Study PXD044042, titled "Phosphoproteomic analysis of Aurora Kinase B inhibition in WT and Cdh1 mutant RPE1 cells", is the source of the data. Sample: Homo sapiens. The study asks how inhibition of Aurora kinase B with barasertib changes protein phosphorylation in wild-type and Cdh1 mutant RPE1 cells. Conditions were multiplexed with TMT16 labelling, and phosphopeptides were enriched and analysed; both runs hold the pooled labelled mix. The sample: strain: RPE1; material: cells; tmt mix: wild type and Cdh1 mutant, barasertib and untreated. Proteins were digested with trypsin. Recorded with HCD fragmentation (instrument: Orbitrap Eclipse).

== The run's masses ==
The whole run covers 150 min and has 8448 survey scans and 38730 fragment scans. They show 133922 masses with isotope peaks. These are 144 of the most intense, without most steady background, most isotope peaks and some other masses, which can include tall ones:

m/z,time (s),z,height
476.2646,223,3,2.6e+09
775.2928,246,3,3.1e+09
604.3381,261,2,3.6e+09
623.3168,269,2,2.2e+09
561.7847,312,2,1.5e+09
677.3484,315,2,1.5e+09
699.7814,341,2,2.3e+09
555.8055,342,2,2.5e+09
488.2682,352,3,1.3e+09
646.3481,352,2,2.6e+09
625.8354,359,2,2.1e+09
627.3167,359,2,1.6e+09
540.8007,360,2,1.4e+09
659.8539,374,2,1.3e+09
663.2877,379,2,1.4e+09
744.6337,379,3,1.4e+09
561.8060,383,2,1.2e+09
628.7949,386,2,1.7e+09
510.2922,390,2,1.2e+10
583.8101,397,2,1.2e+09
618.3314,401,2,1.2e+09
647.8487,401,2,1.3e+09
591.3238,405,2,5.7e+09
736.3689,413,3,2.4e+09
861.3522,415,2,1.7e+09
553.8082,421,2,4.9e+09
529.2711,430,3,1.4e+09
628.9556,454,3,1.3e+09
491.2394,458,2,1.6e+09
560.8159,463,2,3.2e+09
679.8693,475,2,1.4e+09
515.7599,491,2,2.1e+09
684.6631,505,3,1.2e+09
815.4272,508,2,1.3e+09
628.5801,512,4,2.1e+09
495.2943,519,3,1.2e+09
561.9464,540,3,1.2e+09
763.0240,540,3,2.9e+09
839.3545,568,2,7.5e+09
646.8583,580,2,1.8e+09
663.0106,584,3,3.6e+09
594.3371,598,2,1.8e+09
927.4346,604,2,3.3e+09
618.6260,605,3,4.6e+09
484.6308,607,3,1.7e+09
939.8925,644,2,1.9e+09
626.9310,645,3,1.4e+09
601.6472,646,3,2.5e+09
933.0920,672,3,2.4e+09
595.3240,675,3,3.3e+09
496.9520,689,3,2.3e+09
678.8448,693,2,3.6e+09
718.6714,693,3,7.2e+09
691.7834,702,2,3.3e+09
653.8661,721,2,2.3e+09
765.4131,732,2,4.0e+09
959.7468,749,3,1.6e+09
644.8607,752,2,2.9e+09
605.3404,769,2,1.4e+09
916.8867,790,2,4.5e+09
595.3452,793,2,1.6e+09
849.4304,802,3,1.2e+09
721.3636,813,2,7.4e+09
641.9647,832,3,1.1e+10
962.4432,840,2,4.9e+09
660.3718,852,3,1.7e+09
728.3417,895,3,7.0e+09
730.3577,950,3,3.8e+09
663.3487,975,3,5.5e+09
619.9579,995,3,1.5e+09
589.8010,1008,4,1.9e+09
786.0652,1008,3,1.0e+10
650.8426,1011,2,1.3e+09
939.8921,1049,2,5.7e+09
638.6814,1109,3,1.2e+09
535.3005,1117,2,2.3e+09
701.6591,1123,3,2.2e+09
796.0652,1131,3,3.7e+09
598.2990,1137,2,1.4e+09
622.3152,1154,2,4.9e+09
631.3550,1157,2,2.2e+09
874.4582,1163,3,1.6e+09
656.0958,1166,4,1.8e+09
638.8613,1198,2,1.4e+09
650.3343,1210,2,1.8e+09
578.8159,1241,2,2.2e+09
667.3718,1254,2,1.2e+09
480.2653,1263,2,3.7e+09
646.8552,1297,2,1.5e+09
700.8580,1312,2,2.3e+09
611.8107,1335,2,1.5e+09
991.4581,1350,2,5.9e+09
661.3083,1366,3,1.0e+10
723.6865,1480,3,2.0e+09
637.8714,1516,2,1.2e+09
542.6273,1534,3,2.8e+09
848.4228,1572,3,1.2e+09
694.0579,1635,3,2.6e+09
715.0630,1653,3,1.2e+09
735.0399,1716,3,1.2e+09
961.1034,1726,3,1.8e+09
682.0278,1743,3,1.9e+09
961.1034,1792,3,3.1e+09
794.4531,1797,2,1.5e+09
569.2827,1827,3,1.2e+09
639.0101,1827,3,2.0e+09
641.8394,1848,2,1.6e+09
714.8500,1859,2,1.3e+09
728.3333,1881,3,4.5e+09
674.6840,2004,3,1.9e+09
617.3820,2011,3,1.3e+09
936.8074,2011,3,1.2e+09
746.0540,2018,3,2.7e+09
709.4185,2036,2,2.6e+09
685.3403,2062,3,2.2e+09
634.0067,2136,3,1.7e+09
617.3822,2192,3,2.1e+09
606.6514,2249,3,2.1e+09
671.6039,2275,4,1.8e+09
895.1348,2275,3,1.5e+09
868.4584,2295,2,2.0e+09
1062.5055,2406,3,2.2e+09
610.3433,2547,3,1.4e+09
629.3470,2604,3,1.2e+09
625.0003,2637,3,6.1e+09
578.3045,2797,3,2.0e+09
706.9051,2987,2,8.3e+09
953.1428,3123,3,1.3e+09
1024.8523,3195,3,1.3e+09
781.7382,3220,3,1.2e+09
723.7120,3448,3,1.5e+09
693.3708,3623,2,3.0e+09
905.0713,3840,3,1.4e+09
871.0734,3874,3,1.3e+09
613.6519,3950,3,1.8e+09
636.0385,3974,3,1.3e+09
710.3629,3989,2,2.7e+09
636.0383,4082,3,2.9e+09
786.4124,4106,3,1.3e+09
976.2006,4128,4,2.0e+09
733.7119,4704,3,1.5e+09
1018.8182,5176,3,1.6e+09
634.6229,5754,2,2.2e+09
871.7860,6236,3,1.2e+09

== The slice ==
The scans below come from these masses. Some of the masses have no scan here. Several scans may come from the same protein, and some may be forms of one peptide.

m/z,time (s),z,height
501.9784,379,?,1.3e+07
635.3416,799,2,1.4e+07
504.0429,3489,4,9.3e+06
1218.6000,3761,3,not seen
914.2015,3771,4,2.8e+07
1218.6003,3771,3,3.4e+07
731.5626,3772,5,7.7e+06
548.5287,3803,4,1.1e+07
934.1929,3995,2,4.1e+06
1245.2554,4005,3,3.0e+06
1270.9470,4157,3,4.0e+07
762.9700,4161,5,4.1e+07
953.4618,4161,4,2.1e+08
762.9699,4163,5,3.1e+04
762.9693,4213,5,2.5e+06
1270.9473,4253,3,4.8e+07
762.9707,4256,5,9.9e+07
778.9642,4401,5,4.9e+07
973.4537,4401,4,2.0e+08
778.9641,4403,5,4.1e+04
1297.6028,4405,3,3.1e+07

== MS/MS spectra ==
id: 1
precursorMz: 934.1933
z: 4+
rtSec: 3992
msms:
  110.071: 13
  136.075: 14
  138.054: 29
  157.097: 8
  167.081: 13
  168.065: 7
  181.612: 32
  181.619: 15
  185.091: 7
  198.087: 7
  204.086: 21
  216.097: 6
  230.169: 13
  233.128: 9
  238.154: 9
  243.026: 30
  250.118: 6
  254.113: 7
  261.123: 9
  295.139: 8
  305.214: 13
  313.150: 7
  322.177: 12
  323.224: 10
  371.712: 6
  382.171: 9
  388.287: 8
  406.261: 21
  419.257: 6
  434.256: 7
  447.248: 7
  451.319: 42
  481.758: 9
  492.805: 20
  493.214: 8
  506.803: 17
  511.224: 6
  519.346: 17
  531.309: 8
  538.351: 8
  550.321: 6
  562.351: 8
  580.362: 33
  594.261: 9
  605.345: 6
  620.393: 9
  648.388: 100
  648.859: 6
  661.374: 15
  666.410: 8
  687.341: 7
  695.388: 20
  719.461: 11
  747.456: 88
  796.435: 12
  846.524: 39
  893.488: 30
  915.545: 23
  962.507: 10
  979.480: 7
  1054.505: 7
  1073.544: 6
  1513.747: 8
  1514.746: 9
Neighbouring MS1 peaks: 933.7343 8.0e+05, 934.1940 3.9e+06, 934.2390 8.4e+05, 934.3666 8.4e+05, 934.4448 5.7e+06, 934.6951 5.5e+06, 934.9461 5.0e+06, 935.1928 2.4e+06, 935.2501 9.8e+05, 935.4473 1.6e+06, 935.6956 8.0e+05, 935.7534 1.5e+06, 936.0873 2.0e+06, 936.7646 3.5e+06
Annotated peaks:
| m/z | ion |
|---|---|
| 451.32 | y1 +K(+304.21) |
| 580.36 | y2 +E |
| 695.39 | y3 +D |
| 796.44 | y4 +T |
| 893.49 | y5 +P |
| 447.25 | y5 2+ |
| 406.26 | b1 +(+304.21)-T |
| 519.35 | b2 +L |
| 648.39 | b3 +E |
| 747.46 | b4 +V |
| 846.52 | b5 +V |
| 562.35 | y2-H2O |
| 962.51 | y6-H3PO4 |
| 481.76 | y6-H3PO4 2+ |
| 1513.75 | y10-H3PO4 |
| 915.55 | b6-H3PO4 |
| 620.39 | a3 |
| 719.46 | a4 |
| 157.10 | internal PS-CO |
| 167.08 | internal PS-H2O |
| 185.09 | internal PS |
| 198.09 | internal SQ-H2O |
| 216.10 | internal SQ |
| 233.13 | internal PY-CO |
| 261.12 | internal PY |
| 295.14 | internal PSQ-H2O |
| 313.15 | internal PSQ |
| 110.07 | Imm-H |
| 136.08 | Imm-Y |
| 305.21 | intact tag |
| 1514.75 | y10-H3PO4 M+1 |
Sequence: (+304.21)-TLEVVS(+79.97)PSQSVTGSAGHTPYYQS(+79.97)PTDEK(+304.21)
Reliability: strong, 85%

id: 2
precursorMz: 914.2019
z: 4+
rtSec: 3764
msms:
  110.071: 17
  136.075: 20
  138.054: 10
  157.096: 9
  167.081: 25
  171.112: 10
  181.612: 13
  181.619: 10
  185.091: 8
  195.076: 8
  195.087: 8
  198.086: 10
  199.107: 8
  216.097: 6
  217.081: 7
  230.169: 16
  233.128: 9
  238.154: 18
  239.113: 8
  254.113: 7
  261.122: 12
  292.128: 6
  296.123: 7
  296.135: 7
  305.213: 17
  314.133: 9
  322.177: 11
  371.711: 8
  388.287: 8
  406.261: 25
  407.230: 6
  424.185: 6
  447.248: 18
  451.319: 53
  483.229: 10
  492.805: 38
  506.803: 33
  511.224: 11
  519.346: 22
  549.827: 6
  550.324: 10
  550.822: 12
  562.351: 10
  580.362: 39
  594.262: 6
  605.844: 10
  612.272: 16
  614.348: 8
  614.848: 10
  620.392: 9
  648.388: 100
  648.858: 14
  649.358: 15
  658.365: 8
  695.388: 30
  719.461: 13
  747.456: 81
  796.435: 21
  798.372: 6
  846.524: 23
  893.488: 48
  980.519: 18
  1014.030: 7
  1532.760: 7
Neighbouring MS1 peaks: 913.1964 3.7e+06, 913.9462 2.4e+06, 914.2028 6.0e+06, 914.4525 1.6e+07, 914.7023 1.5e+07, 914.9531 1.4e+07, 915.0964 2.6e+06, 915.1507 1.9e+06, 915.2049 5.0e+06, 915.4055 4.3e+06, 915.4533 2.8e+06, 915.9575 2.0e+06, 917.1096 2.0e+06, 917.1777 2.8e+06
Compared with scan 1, the neutral mass is about 79.97 Da lighter. Recurring here: that scan's b4, b5, y1, y2, y3, y4, y5 and y5 2+.
Annotated peaks:
| m/z | ion |
|---|---|
| 451.32 | y1 +K(+304.21) |
| 580.36 | y2 +E |
| 695.39 | y3 +D |
| 796.44 | y4 +T |
| 893.49 | y5 +P |
| 447.25 | y5 2+ |
| 980.52 | y6 +S |
| 406.26 | b1 +(+304.21)-T |
| 519.35 | b2 +L |
| 648.39 | b3 +E |
| 747.46 | b4 +V |
| 846.52 | b5 +V |
| 562.35 | y2-H2O |
| 620.39 | a3 |
| 719.46 | a4 |
| 157.10 | internal PS-CO |
| 167.08 | internal PS-H2O |
| 171.11 | internal TP-CO |
| 185.09 | internal PS |
| 195.09 | internal GH |
| 198.09 | internal SQ-H2O |
| 199.11 | internal TP |
| 216.10 | internal SQ |
| 217.08 | internal TD |
| 233.13 | internal PY-CO |
| 239.11 | internal HT |
| 261.12 | internal PY |
| 292.13 | internal YQ |
| 296.12 | internal PTD-H2O |
| 296.14 | internal GHT |
| 314.13 | internal PTD |
| 424.19 | internal PYY |
| 110.07 | Imm-H |
| 136.08 | Imm-Y |
| 305.21 | intact tag |
Sequence: (+304.21)-TLEVVS(+79.97)PSQSVTGSAGHTPYYQSPTDEK(+304.21)
Reliability: strong, 90%

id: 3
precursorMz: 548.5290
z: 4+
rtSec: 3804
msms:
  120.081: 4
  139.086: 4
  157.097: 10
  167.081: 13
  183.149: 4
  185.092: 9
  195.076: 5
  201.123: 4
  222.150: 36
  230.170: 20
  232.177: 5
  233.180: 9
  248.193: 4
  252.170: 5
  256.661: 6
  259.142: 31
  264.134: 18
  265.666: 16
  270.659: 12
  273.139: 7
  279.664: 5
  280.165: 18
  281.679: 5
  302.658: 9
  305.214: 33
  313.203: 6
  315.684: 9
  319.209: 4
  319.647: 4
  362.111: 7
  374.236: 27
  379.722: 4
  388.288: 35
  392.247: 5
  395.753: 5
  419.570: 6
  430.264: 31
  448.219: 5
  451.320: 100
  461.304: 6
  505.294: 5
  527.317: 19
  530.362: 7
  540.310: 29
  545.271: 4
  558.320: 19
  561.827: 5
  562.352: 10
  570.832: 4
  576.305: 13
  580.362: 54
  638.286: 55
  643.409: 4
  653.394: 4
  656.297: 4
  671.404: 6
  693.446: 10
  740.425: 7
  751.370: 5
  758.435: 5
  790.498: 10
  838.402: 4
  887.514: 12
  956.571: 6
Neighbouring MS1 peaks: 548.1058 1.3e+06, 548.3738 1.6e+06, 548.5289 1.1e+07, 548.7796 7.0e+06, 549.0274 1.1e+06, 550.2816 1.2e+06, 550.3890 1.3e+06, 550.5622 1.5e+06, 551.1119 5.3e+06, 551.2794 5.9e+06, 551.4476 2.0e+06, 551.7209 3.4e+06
Annotated peaks:
| m/z | ion |
|---|---|
| 451.32 | y1 +K(+304.21) |
| 580.36 | y2 +E |
| 693.45 | y3 +L |
| 790.50 | y4 +P |
| 395.75 | y4 2+ |
| 576.31 | y7 2+ +PPS(+79.97) |
| 656.30 | b3 +(+304.21)-S(+79.97)PS |
| 562.35 | y2-H2O |
| 281.68 | y2-H2O 2+ |
| 430.26 | y5-H3PO4 2+ |
| 956.57 | y6-H3PO4 |
| 527.32 | y7-H3PO4 2+ |
| 570.83 | y8-H3PO4 2+ |
| 558.32 | b3-H3PO4 |
| 638.29 | b3-H2O |
| 671.40 | b4-H3PO4 |
| 751.37 | b4-H2O |
| 758.44 | b5-H3PO4 |
| 838.40 | b5-H2O |
| 157.10 | internal PS-CO |
| 167.08 | internal PS-H2O |
| 185.09 | internal PS |
| 201.12 | internal SL |
| 362.11 | internal PPS(+79.97) |
| 305.21 | intact tag |
Sequence: (+304.21)-S(+79.97)PSLSPSPPS(+79.97)PLEK(+304.21)
Reliability: strong, 90%
Next best: (+304.21)-SPS(+79.97)LSPSPPS(+79.97)PLEK(+304.21) (very weak, 10%)
The peaks do not settle the modification site.

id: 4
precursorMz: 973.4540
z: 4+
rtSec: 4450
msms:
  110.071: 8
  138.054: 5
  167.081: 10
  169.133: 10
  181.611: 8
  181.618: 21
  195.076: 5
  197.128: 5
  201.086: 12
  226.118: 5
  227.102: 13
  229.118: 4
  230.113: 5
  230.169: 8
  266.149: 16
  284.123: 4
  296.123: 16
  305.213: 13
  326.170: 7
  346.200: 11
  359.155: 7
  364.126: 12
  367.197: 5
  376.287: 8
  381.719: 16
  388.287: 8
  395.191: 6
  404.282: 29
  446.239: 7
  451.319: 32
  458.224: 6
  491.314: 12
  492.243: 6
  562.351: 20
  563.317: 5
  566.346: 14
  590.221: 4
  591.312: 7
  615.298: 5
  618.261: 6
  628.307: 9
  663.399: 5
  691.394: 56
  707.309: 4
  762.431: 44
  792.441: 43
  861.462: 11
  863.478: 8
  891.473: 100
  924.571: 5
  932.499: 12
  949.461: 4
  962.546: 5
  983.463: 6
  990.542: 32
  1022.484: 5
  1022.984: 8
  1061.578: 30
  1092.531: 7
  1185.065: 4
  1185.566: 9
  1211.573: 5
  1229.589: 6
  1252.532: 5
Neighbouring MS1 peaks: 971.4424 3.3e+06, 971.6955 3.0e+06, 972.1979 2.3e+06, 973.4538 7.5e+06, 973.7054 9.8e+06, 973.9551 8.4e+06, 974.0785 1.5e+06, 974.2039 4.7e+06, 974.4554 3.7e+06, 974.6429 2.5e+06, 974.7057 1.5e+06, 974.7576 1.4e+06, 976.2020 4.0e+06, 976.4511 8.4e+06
Annotated peaks:
| m/z | ion |
|---|---|
| 451.32 | y1 +K(+304.21) |
| 566.35 | y2 +D |
| 792.44 | y4 +PE |
| 404.28 | b1 +(+304.21)-V |
| 491.31 | b2 +S |
| 562.35 | b3 +A |
| 691.39 | b4 +E |
| 762.43 | b5 +A |
| 891.47 | b6 +E |
| 990.54 | b7 +V |
| 1061.58 | b8 +A |
| 861.46 | y5-H3PO4 |
| 932.50 | y6-H3PO4 |
| 1092.53 | y7-H3PO4 |
| 1229.59 | y8-H3PO4 |
| 615.30 | y8-H3PO4 2+ |
| 1022.48 | y15-H3PO4 2+ |
| 1185.07 | y18-H3PO4 2+ |
| 376.29 | a1 |
| 663.40 | a4 |
| 863.48 | a6 |
| 962.55 | a7 |
| 169.13 | internal PV-CO |
| 197.13 | internal PV |
| 201.09 | internal AE |
| 227.10 | internal PE |
| 229.12 | internal EV |
| 230.11 | internal TQ |
| 326.17 | internal PEV |
| 359.16 | internal TQE |
| 364.13 | internal PVS(+79.97) |
| 458.22 | internal EVTQ |
| 590.22 | internal PVS(+79.97)PE |
| 110.07 | Imm-H |
| 305.21 | intact tag |
| 1022.98 | y15-H3PO4 2+ M+1 |
| 1185.57 | y18-H3PO4 2+ M+1 |
Sequence: (+304.21)-VSAEAEVAPVS(+79.97)PEVTQEVVEEHC(+57.02)AS(+79.97)PEDK(+304.21)
Reliability: very strong, 99%

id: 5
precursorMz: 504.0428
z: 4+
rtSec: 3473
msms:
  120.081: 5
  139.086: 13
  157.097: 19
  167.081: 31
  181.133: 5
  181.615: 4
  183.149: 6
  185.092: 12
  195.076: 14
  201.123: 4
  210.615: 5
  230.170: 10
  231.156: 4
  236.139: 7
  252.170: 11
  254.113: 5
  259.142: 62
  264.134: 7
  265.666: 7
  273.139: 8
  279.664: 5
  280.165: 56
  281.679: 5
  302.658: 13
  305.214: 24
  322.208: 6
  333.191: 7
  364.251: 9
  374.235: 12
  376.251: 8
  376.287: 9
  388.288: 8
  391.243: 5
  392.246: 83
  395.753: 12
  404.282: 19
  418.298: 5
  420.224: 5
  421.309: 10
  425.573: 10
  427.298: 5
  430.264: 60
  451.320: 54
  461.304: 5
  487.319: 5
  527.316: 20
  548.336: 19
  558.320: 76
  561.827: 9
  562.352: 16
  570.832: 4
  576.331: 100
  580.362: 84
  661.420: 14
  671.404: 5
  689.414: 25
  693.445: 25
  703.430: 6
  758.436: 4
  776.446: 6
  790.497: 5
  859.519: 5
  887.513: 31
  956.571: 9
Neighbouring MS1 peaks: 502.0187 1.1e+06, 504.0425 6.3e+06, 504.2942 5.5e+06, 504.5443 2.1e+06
Against scan 3, the neutral mass is about 177.94 Da lighter. Recurring here: that scan's y1, y2, y3, y4 and y4 2+.
Annotated peaks:
| m/z | ion |
|---|---|
| 451.32 | y1 +K(+304.21) |
| 580.36 | y2 +E |
| 693.45 | y3 +L |
| 790.50 | y4 +P |
| 395.75 | y4 2+ |
| 859.52 | y5 +S(-18.01) |
| 430.26 | y5 2+ |
| 956.57 | y6 +P |
| 527.32 | y7 2+ +P |
| 570.83 | y8 2+ +S |
| 392.25 | b1 +(+304.21)-S |
| 576.33 | b3 +PS |
| 689.41 | b4 +L |
| 776.45 | b5 +S |
| 562.35 | y2-H2O |
| 281.68 | y2-H2O 2+ |
| 561.83 | y8-H2O 2+ |
| 558.32 | b3-H2O |
| 671.40 | b4-H2O |
| 758.44 | b5-H2O |
| 364.25 | a1 |
| 461.30 | a2 |
| 548.34 | a3 |
| 661.42 | a4 |
| 139.09 | internal PS(-18.01)-CO |
| 157.10 | internal PS-CO |
| 167.08 | internal PS(-18.01) |
| 185.09 | internal PS |
| 201.12 | internal SL |
| 264.13 | internal PPS(-18.01) |
| 280.17 | internal S(-18.01)PL |
| 305.21 | intact tag |
Sequence: (+304.21)-SPSLSPSPPS(-18.01)PLEK(+304.21)
Reliability: strong, 90%

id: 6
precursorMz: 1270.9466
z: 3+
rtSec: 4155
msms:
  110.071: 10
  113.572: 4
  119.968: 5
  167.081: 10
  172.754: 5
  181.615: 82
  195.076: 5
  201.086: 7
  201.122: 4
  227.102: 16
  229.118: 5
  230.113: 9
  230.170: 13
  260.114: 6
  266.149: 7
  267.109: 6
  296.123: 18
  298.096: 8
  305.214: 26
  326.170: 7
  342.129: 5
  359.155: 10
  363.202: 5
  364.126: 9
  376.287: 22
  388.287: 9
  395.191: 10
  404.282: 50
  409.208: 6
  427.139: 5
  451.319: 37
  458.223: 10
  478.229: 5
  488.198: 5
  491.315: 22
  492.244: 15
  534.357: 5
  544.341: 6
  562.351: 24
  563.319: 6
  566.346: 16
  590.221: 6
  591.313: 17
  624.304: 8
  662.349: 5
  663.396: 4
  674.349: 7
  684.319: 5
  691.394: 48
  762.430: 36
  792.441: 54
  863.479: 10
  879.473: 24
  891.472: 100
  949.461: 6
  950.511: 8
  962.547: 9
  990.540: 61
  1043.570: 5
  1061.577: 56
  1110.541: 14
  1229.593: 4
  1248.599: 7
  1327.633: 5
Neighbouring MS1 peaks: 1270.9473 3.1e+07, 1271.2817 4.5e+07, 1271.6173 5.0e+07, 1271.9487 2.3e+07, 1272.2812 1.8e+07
Relative to scan 4, this peptide measures about 79.97 Da lighter. Recurring here: scan 4's b4, b5, b6, b7, b8, y1, y2 and y4.
Annotated peaks:
| m/z | ion |
|---|---|
| 451.32 | y1 +K(+304.21) |
| 566.35 | y2 +D |
| 792.44 | y4 +PE |
| 879.47 | y5 +S |
| 950.51 | y6 +A |
| 1110.54 | y7 +C(+57.02) |
| 624.30 | y8 2+ +H |
| 404.28 | b1 +(+304.21)-V |
| 491.32 | b2 +S |
| 562.35 | b3 +A |
| 691.39 | b4 +E |
| 762.43 | b5 +A |
| 891.47 | b6 +E |
| 990.54 | b7 +V |
| 1061.58 | b8 +A |
| 1229.59 | y8-H2O |
| 544.34 | b3-H2O |
| 1043.57 | b8-H2O |
| 376.29 | a1 |
| 534.36 | a3 |
| 663.40 | a4 |
| 863.48 | a6 |
| 962.55 | a7 |
| 201.09 | internal AE |
| 201.12 | internal VT |
| 227.10 | internal PE |
| 229.12 | internal EV |
| 230.11 | internal TQ |
| 267.11 | internal EH |
| 298.10 | internal HC(+57.02) |
| 326.17 | internal PEV |
| 342.13 | internal PED |
| 359.16 | internal TQE |
| 364.13 | internal PVS(+79.97) |
| 427.14 | internal EHC(+57.02) |
| 458.22 | internal EVTQ |
| 590.22 | internal PVS(+79.97)PE |
| 684.32 | internal PEVTQE |
| 110.07 | Imm-H |
| 305.21 | intact tag |
Sequence: (+304.21)-VSAEAEVAPVS(+79.97)PEVTQEVVEEHC(+57.02)ASPEDK(+304.21)
Reliability: strong, 90%
Next best: (+304.21)-VSAEAEVAPVSPEVT(+79.97)QEVVEEHC(+57.02)ASPEDK(+304.21) (very weak, 10%)
The peaks do not settle the modification site.

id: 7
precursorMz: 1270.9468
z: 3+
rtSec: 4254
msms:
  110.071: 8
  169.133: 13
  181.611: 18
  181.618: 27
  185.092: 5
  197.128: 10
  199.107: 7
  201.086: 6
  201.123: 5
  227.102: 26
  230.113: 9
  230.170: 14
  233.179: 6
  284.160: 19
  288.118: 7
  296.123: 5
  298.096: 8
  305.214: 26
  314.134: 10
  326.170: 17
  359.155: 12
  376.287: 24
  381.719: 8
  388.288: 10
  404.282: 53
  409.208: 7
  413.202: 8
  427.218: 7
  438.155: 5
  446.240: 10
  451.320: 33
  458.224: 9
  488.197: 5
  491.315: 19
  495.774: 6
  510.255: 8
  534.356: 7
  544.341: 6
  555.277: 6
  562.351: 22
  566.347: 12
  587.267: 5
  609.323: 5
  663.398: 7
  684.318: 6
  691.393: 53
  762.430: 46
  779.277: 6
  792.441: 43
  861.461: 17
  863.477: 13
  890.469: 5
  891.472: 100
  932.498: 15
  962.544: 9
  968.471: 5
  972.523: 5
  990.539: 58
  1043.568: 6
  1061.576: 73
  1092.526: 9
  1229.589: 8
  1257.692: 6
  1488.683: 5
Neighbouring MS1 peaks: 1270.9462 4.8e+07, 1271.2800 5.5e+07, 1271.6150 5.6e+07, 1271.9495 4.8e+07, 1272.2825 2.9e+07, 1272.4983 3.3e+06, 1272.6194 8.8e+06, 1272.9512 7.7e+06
Same precursor as scan 6, but 2 min later. A modification may sit on another residue here, which would move the fragments between the two sites. Recurring here: that scan's b4, b5, b6, b7, b8, y1, y2 and y4.
Annotated peaks:
| m/z | ion |
|---|---|
| 451.32 | y1 +K(+304.21) |
| 566.35 | y2 +D |
| 792.44 | y4 +PE |
| 404.28 | b1 +(+304.21)-V |
| 491.32 | b2 +S |
| 562.35 | b3 +A |
| 691.39 | b4 +E |
| 762.43 | b5 +A |
| 891.47 | b6 +E |
| 990.54 | b7 +V |
| 1061.58 | b8 +A |
| 1257.69 | b10 +PV |
| 861.46 | y5-H3PO4 |
| 932.50 | y6-H3PO4 |
| 1092.53 | y7-H3PO4 |
| 1229.59 | y8-H3PO4 |
| 544.34 | b3-H2O |
| 972.52 | b7-H2O |
| 1043.57 | b8-H2O |
| 376.29 | a1 |
| 534.36 | a3 |
| 663.40 | a4 |
| 863.48 | a6 |
| 962.54 | a7 |
| 169.13 | internal PV-CO |
| 185.09 | internal SP |
| 197.13 | internal PV |
| 199.11 | internal PE-CO |
| 201.09 | internal AE |
| 201.12 | internal VT |
| 227.10 | internal PE |
| 230.11 | internal TQ |
| 284.16 | internal PVS |
| 288.12 | internal SAE |
| 296.12 | internal SPE-H2O |
| 298.10 | internal HC(+57.02) |
| 314.13 | internal SPE |
| 326.17 | internal PEV |
| 359.16 | internal TQE |
| 413.20 | internal VSPE |
| 427.22 | internal PEVT |
| 458.22 | internal EVTQ |
| 510.26 | internal PVSPE |
| 555.28 | internal PEVTQ |
| 609.32 | internal PVSPEV |
| 684.32 | internal PEVTQE |
| 110.07 | Imm-H |
| 305.21 | intact tag |
Sequence: (+304.21)-VSAEAEVAPVSPEVTQEVVEEHC(+57.02)AS(+79.97)PEDK(+304.21)
Reliability: very strong, 99%

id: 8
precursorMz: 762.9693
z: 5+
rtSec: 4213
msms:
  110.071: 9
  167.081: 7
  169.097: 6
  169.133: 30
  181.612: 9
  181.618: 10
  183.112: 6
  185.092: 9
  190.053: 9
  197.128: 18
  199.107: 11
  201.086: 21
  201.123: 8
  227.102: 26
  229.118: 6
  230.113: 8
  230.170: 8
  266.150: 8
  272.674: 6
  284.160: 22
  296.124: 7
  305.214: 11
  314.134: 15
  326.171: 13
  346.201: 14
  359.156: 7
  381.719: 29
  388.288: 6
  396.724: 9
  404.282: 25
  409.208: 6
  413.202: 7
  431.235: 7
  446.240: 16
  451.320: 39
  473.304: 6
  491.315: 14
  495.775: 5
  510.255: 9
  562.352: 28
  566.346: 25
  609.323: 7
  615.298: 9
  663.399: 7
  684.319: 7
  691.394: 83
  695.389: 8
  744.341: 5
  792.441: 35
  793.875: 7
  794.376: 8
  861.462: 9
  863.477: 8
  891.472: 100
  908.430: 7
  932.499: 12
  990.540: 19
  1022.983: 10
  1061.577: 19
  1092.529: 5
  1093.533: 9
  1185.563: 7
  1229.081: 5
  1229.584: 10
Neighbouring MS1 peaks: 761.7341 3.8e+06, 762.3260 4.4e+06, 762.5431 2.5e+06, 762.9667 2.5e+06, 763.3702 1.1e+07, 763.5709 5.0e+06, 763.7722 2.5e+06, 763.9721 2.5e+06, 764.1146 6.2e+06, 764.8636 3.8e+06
The same neutral mass as scan 6, at another charge. A modification may sit on another residue here, which would move the fragments between the two sites. Shared peaks include that scan's b3, b4, b6, b7, b8, y1, y2 and y4.
Annotated peaks:
| m/z | ion |
|---|---|
| 451.32 | y1 +K(+304.21) |
| 566.35 | y2 +D |
| 695.39 | y3 +E |
| 792.44 | y4 +P |
| 396.72 | y4 2+ |
| 404.28 | b1 +(+304.21)-V |
| 491.32 | b2 +S |
| 562.35 | b3 +A |
| 691.39 | b4 +E |
| 891.47 | b6 +AE |
| 990.54 | b7 +V |
| 1061.58 | b8 +A |
| 861.46 | y5-H3PO4 |
| 431.24 | y5-H3PO4 2+ |
| 932.50 | y6-H3PO4 |
| 1092.53 | y7-H3PO4 |
| 1229.58 | y8-H3PO4 |
| 615.30 | y8-H3PO4 2+ |
| 744.34 | y10-H3PO4 2+ |
| 793.88 | y11-H3PO4 2+ |
| 473.30 | b2-H2O |
| 663.40 | a4 |
| 863.48 | a6 |
| 167.08 | internal SP-H2O |
| 169.10 | internal AP |
| 169.13 | internal PV-CO |
| 183.11 | internal VT-H2O |
| 185.09 | internal SP |
| 197.13 | internal PV |
| 199.11 | internal PE-CO |
| 201.09 | internal AE |
| 201.12 | internal VT |
| 227.10 | internal PE |
| 229.12 | internal EV |
| 230.11 | internal TQ |
| 266.15 | internal PVS-H2O |
| 284.16 | internal PVS |
| 296.12 | internal SPE-H2O |
| 314.13 | internal SPE |
| 326.17 | internal PEV |
| 359.16 | internal TQE |
| 413.20 | internal VSPE |
| 510.26 | internal PVSPE |
| 609.32 | internal PVSPEV |
| 684.32 | internal PEVTQE |
| 110.07 | Imm-H |
| 305.21 | intact tag |
| 794.38 | y11-H3PO4 2+ M+1 |
Sequence: (+304.21)-VSAEAEVAPVSPEVTQEVVEEHC(+57.02)AS(+79.97)PEDK(+304.21)
Reliability: very strong, 99%

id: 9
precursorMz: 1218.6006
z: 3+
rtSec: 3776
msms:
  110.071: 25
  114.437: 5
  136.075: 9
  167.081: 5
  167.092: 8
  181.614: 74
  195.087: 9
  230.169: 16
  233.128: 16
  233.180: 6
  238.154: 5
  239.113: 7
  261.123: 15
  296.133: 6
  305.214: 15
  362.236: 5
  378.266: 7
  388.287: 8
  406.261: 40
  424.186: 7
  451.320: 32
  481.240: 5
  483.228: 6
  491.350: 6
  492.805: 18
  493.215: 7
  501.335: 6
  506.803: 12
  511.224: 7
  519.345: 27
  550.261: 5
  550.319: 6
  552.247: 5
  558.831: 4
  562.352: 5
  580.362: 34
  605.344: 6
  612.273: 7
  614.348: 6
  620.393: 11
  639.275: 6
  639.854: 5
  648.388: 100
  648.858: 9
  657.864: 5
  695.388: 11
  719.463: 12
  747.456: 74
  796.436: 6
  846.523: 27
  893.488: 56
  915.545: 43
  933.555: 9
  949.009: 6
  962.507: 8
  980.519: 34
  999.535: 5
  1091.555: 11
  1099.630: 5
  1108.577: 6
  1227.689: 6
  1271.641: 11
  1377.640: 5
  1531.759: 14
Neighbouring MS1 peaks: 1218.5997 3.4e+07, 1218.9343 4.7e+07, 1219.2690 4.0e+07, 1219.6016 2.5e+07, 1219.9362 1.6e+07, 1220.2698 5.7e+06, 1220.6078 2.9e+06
The same neutral mass as scan 2, in a different charge state and at about the same time. The peaks in common include scan 2's b4, b5, y1, y2, y3, y4, y5 and y6.
Annotated peaks:
| m/z | ion |
|---|---|
| 451.32 | y1 +K(+304.21) |
| 580.36 | y2 +E |
| 695.39 | y3 +D |
| 796.44 | y4 +T |
| 893.49 | y5 +P |
| 980.52 | y6 +S |
| 1108.58 | y7 +Q |
| 1271.64 | y8 +Y |
| 1531.76 | y10 +PY |
| 406.26 | b1 +(+304.21)-T |
| 519.35 | b2 +L |
| 648.39 | b3 +E |
| 747.46 | b4 +V |
| 846.52 | b5 +V |
| 562.35 | y2-H2O |
| 962.51 | y6-H2O |
| 1091.56 | y7-NH3 |
| 501.34 | b2-H2O |
| 915.55 | b6-H3PO4 |
| 1099.63 | b8-H3PO4 |
| 1227.69 | b9-H3PO4 |
| 378.27 | a1 |
| 491.35 | a2 |
| 620.39 | a3 |
| 719.46 | a4 |
| 167.09 | internal GH-CO |
| 195.09 | internal GH |
| 233.13 | internal PY-CO |
| 239.11 | internal HT |
| 261.12 | internal PY |
| 296.13 | internal GHT |
| 424.19 | internal PYY |
| 552.25 | internal PYYQ |
| 639.28 | internal PYYQS |
| 110.07 | Imm-H |
| 136.08 | Imm-Y |
| 305.21 | intact tag |
Sequence: (+304.21)-TLEVVS(+79.97)PSQSVTGSAGHTPYYQSPTDEK(+304.21)
Reliability: weak, 50%
Next best: (+304.21)-TLEVVSPS(+79.97)QSVTGSAGHTPYYQSPTDEK(+304.21) (weak, 45%)
The peaks do not settle the modification site.

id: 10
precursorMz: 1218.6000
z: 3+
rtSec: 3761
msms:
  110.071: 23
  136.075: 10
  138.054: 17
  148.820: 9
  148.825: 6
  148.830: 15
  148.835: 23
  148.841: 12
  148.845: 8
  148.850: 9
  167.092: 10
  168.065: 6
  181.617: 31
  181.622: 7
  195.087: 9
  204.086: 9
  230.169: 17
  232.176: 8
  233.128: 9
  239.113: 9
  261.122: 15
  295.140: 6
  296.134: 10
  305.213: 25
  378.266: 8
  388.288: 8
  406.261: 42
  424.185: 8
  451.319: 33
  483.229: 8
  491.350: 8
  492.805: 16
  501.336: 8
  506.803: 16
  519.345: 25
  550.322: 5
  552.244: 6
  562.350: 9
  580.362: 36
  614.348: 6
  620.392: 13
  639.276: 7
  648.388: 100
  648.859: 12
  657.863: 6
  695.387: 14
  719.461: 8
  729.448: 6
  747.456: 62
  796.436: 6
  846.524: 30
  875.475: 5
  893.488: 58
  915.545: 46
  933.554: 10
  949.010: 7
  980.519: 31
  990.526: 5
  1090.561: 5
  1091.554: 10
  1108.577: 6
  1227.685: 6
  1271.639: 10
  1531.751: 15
Same neutral mass as scan 2, in a different charge state and at about the same time. The peaks in common include that scan's b4, b5, y1, y2, y3, y4, y5 and y6.
Annotated peaks:
| m/z | ion |
|---|---|
| 451.32 | y1 +K(+304.21) |
| 580.36 | y2 +E |
| 695.39 | y3 +D |
| 796.44 | y4 +T |
| 893.49 | y5 +P |
| 980.52 | y6 +S |
| 1108.58 | y7 +Q |
| 1271.64 | y8 +Y |
| 1531.75 | y10 +PY |
| 406.26 | b1 +(+304.21)-T |
| 519.35 | b2 +L |
| 648.39 | b3 +E |
| 747.46 | b4 +V |
| 846.52 | b5 +V |
| 562.35 | y2-H2O |
| 875.48 | y5-H2O |
| 1090.56 | y7-H2O |
| 1091.55 | y7-NH3 |
| 501.34 | b2-H2O |
| 729.45 | b4-H2O |
| 915.55 | b6-H3PO4 |
| 1227.69 | b9-H3PO4 |
| 378.27 | a1 |
| 491.35 | a2 |
| 620.39 | a3 |
| 719.46 | a4 |
| 167.09 | internal GH-CO |
| 195.09 | internal GH |
| 233.13 | internal PY-CO |
| 239.11 | internal HT |
| 261.12 | internal PY |
| 296.13 | internal GHT |
| 424.19 | internal PYY |
| 552.24 | internal PYYQ |
| 639.28 | internal PYYQS |
| 110.07 | Imm-H |
| 136.08 | Imm-Y |
| 305.21 | intact tag |
Sequence: (+304.21)-TLEVVS(+79.97)PSQSVTGSAGHTPYYQSPTDEK(+304.21)
Reliability: weak, 55%
Next best: (+304.21)-TLEVVSPS(+79.97)QSVTGSAGHTPYYQSPTDEK(+304.21) (weak, 40%)
The peaks do not settle the modification site.

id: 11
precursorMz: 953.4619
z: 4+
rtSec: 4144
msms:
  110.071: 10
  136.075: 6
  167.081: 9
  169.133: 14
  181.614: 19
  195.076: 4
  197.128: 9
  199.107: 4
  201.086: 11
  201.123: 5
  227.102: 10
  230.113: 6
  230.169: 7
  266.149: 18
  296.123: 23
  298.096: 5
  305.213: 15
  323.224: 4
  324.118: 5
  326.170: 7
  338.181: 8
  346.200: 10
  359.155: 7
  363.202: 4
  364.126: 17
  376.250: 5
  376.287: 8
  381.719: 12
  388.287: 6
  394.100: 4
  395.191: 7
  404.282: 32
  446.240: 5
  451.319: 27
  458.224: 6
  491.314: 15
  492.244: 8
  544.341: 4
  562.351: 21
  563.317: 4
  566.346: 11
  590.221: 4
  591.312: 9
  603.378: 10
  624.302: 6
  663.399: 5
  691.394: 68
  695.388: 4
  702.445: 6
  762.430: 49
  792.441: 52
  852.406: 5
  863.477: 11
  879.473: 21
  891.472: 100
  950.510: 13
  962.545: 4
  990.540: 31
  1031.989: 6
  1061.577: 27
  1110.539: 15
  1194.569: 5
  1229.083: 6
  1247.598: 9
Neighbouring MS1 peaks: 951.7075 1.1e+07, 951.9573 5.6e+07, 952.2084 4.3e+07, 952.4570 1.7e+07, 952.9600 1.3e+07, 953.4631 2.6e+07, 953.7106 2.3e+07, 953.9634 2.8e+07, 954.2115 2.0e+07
The same neutral mass as scan 7, in a different charge state, but 2 min earlier. A modification may sit on another residue here, which would move the fragments between the two sites. Recurring here: that scan's b4, b5, b6, b7, b8, y1, y2 and y4.
Annotated peaks:
| m/z | ion |
|---|---|
| 451.32 | y1 +K(+304.21) |
| 566.35 | y2 +D |
| 695.39 | y3 +E |
| 792.44 | y4 +P |
| 879.47 | y5 +S |
| 950.51 | y6 +A |
| 1110.54 | y7 +C(+57.02) |
| 1247.60 | y8 +H |
| 624.30 | y8 2+ |
| 852.41 | y12 2+ |
| 404.28 | b1 +(+304.21)-V |
| 491.31 | b2 +S |
| 562.35 | b3 +A |
| 691.39 | b4 +E |
| 762.43 | b5 +A |
| 891.47 | b6 +E |
| 990.54 | b7 +V |
| 1061.58 | b8 +A |
| 544.34 | b3-H2O |
| 376.29 | a1 |
| 663.40 | a4 |
| 863.48 | a6 |
| 962.55 | a7 |
| 169.13 | internal PV-CO |
| 197.13 | internal PV |
| 199.11 | internal PE-CO |
| 201.09 | internal AE |
| 201.12 | internal VT |
| 227.10 | internal PE |
| 230.11 | internal TQ |
| 298.10 | internal HC(+57.02) |
| 326.17 | internal PEV |
| 359.16 | internal TQE |
| 364.13 | internal PVS(+79.97) |
| 394.10 | internal S(+79.97)PE |
| 458.22 | internal EVTQ |
| 590.22 | internal PVS(+79.97)PE |
| 110.07 | Imm-H |
| 305.21 | intact tag |
Sequence: (+304.21)-VSAEAEVAPVS(+79.97)PEVTQEVVEEHC(+57.02)ASPEDK(+304.21)
Reliability: strong, 90%
Next best: (+304.21)-VSAEAEVAPVSPEVT(+79.97)QEVVEEHC(+57.02)ASPEDK(+304.21) (very weak, 10%)
The peaks do not settle the modification site.

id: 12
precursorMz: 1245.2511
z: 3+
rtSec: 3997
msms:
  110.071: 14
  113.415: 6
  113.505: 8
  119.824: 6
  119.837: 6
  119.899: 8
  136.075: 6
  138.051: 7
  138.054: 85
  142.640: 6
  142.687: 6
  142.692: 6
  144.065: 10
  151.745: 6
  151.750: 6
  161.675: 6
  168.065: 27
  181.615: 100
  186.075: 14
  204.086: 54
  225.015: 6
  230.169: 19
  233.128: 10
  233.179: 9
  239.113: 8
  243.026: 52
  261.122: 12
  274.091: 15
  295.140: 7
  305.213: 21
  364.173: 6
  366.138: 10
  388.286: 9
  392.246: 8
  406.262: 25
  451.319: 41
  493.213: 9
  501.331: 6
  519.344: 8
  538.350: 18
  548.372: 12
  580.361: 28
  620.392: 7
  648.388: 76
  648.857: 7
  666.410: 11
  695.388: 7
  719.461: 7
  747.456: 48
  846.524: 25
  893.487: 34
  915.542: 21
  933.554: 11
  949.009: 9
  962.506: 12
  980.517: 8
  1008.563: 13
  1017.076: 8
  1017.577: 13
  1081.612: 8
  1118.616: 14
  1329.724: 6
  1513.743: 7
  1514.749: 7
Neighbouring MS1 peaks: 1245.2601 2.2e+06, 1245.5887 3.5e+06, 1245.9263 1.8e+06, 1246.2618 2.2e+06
Annotated peaks:
| m/z | ion |
|---|---|
| 451.32 | y1 +K(+304.21) |
| 580.36 | y2 +E |
| 695.39 | y3 +D |
| 893.49 | y5 +PT |
| 406.26 | b1 +(+304.21)-T |
| 519.34 | b2 +L |
| 648.39 | b3 +E |
| 747.46 | b4 +V |
| 846.52 | b5 +V |
| 933.55 | b6 +S |
| 962.51 | y6-H3PO4 |
| 1513.74 | y10-H3PO4 |
| 501.33 | b2-H2O |
| 915.54 | b6-H2O |
| 620.39 | a3 |
| 719.46 | a4 |
| 110.07 | Imm-H |
| 136.08 | Imm-Y |
| 305.21 | intact tag |
| 1514.75 | y10-H3PO4 M+1 |
Sequence: (+304.21)-TLEVVSPSQSVTGSAGHT(+79.97)PYYQS(+79.97)PTDEK(+304.21)
Reliability: very weak, 20%
Next best: (+304.21)-TLEVVSPS(+79.97)QSVTGSAGHTPYYQS(+79.97)PTDEK(+304.21) (very weak, 15%); (+304.21)-TLEVVSPS(+79.97)QSVTGSAGHT(+79.97)PYYQSPTDEK(+304.21) (very weak, 10%); (+304.21)-TLEVVS(+79.97)PSQSVTGSAGHTPYYQS(+79.97)PTDEK(+304.21) (very weak, 5%)
The peaks do not settle the modification site.

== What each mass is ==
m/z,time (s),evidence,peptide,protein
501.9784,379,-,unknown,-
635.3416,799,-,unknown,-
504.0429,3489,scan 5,(+304.21)-SPSLSPSPPS(-18.01)PLEK(+304.21),MAP1B
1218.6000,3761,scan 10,(+304.21)-TLEVVS(+79.97)PSQSVTGSAGHTPYYQSPTDEK(+304.21) (site uncertain),MAP1B
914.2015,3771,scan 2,(+304.21)-TLEVVS(+79.97)PSQSVTGSAGHTPYYQSPTDEK(+304.21),MAP1B
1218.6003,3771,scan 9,(+304.21)-TLEVVS(+79.97)PSQSVTGSAGHTPYYQSPTDEK(+304.21) (site uncertain),MAP1B
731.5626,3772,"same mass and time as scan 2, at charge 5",(+304.21)-TLEVVS(+79.97)PSQSVTGSAGHTPYYQSPTDEK(+304.21),MAP1B
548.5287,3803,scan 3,(+304.21)-S(+79.97)PSLSPSPPS(+79.97)PLEK(+304.21) (site uncertain),MAP1B
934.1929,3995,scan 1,(+304.21)-TLEVVS(+79.97)PSQSVTGSAGHTPYYQS(+79.97)PTDEK(+304.21),MAP1B
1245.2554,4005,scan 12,(+304.21)-TLEVVSPSQSVTGSAGHT(+79.97)PYYQS(+79.97)PTDEK(+304.21) (only a guess),"MAP1B, if the peptide is right"
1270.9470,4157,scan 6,(+304.21)-VSAEAEVAPVS(+79.97)PEVTQEVVEEHC(+57.02)ASPEDK(+304.21) (site uncertain),MAP1B
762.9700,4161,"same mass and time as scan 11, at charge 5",(+304.21)-VSAEAEVAPVS(+79.97)PEVTQEVVEEHC(+57.02)ASPEDK(+304.21) (site uncertain),MAP1B
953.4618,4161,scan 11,(+304.21)-VSAEAEVAPVS(+79.97)PEVTQEVVEEHC(+57.02)ASPEDK(+304.21) (site uncertain),MAP1B
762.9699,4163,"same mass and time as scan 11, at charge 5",(+304.21)-VSAEAEVAPVS(+79.97)PEVTQEVVEEHC(+57.02)ASPEDK(+304.21) (site uncertain),MAP1B
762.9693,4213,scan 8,(+304.21)-VSAEAEVAPVSPEVTQEVVEEHC(+57.02)AS(+79.97)PEDK(+304.21),MAP1B
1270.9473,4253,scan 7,(+304.21)-VSAEAEVAPVSPEVTQEVVEEHC(+57.02)AS(+79.97)PEDK(+304.21),MAP1B
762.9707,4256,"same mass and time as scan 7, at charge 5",(+304.21)-VSAEAEVAPVSPEVTQEVVEEHC(+57.02)AS(+79.97)PEDK(+304.21),MAP1B
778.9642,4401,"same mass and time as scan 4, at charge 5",(+304.21)-VSAEAEVAPVS(+79.97)PEVTQEVVEEHC(+57.02)AS(+79.97)PEDK(+304.21),MAP1B
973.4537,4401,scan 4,(+304.21)-VSAEAEVAPVS(+79.97)PEVTQEVVEEHC(+57.02)AS(+79.97)PEDK(+304.21),MAP1B
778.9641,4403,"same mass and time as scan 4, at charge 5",(+304.21)-VSAEAEVAPVS(+79.97)PEVTQEVVEEHC(+57.02)AS(+79.97)PEDK(+304.21),MAP1B
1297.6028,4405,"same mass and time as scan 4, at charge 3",(+304.21)-VSAEAEVAPVS(+79.97)PEVTQEVVEEHC(+57.02)AS(+79.97)PEDK(+304.21),MAP1B

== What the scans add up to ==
- Scans 1, 2, 3, 4, 5, 6, 7, 8, 9, 10 and 11: 3 peptides of Microtubule-associated protein 1B (MAP1B, P46821). These scans cover residues 1256-1269 and 1288-1344 of its 2468 residues. Scan 12 may belong here too.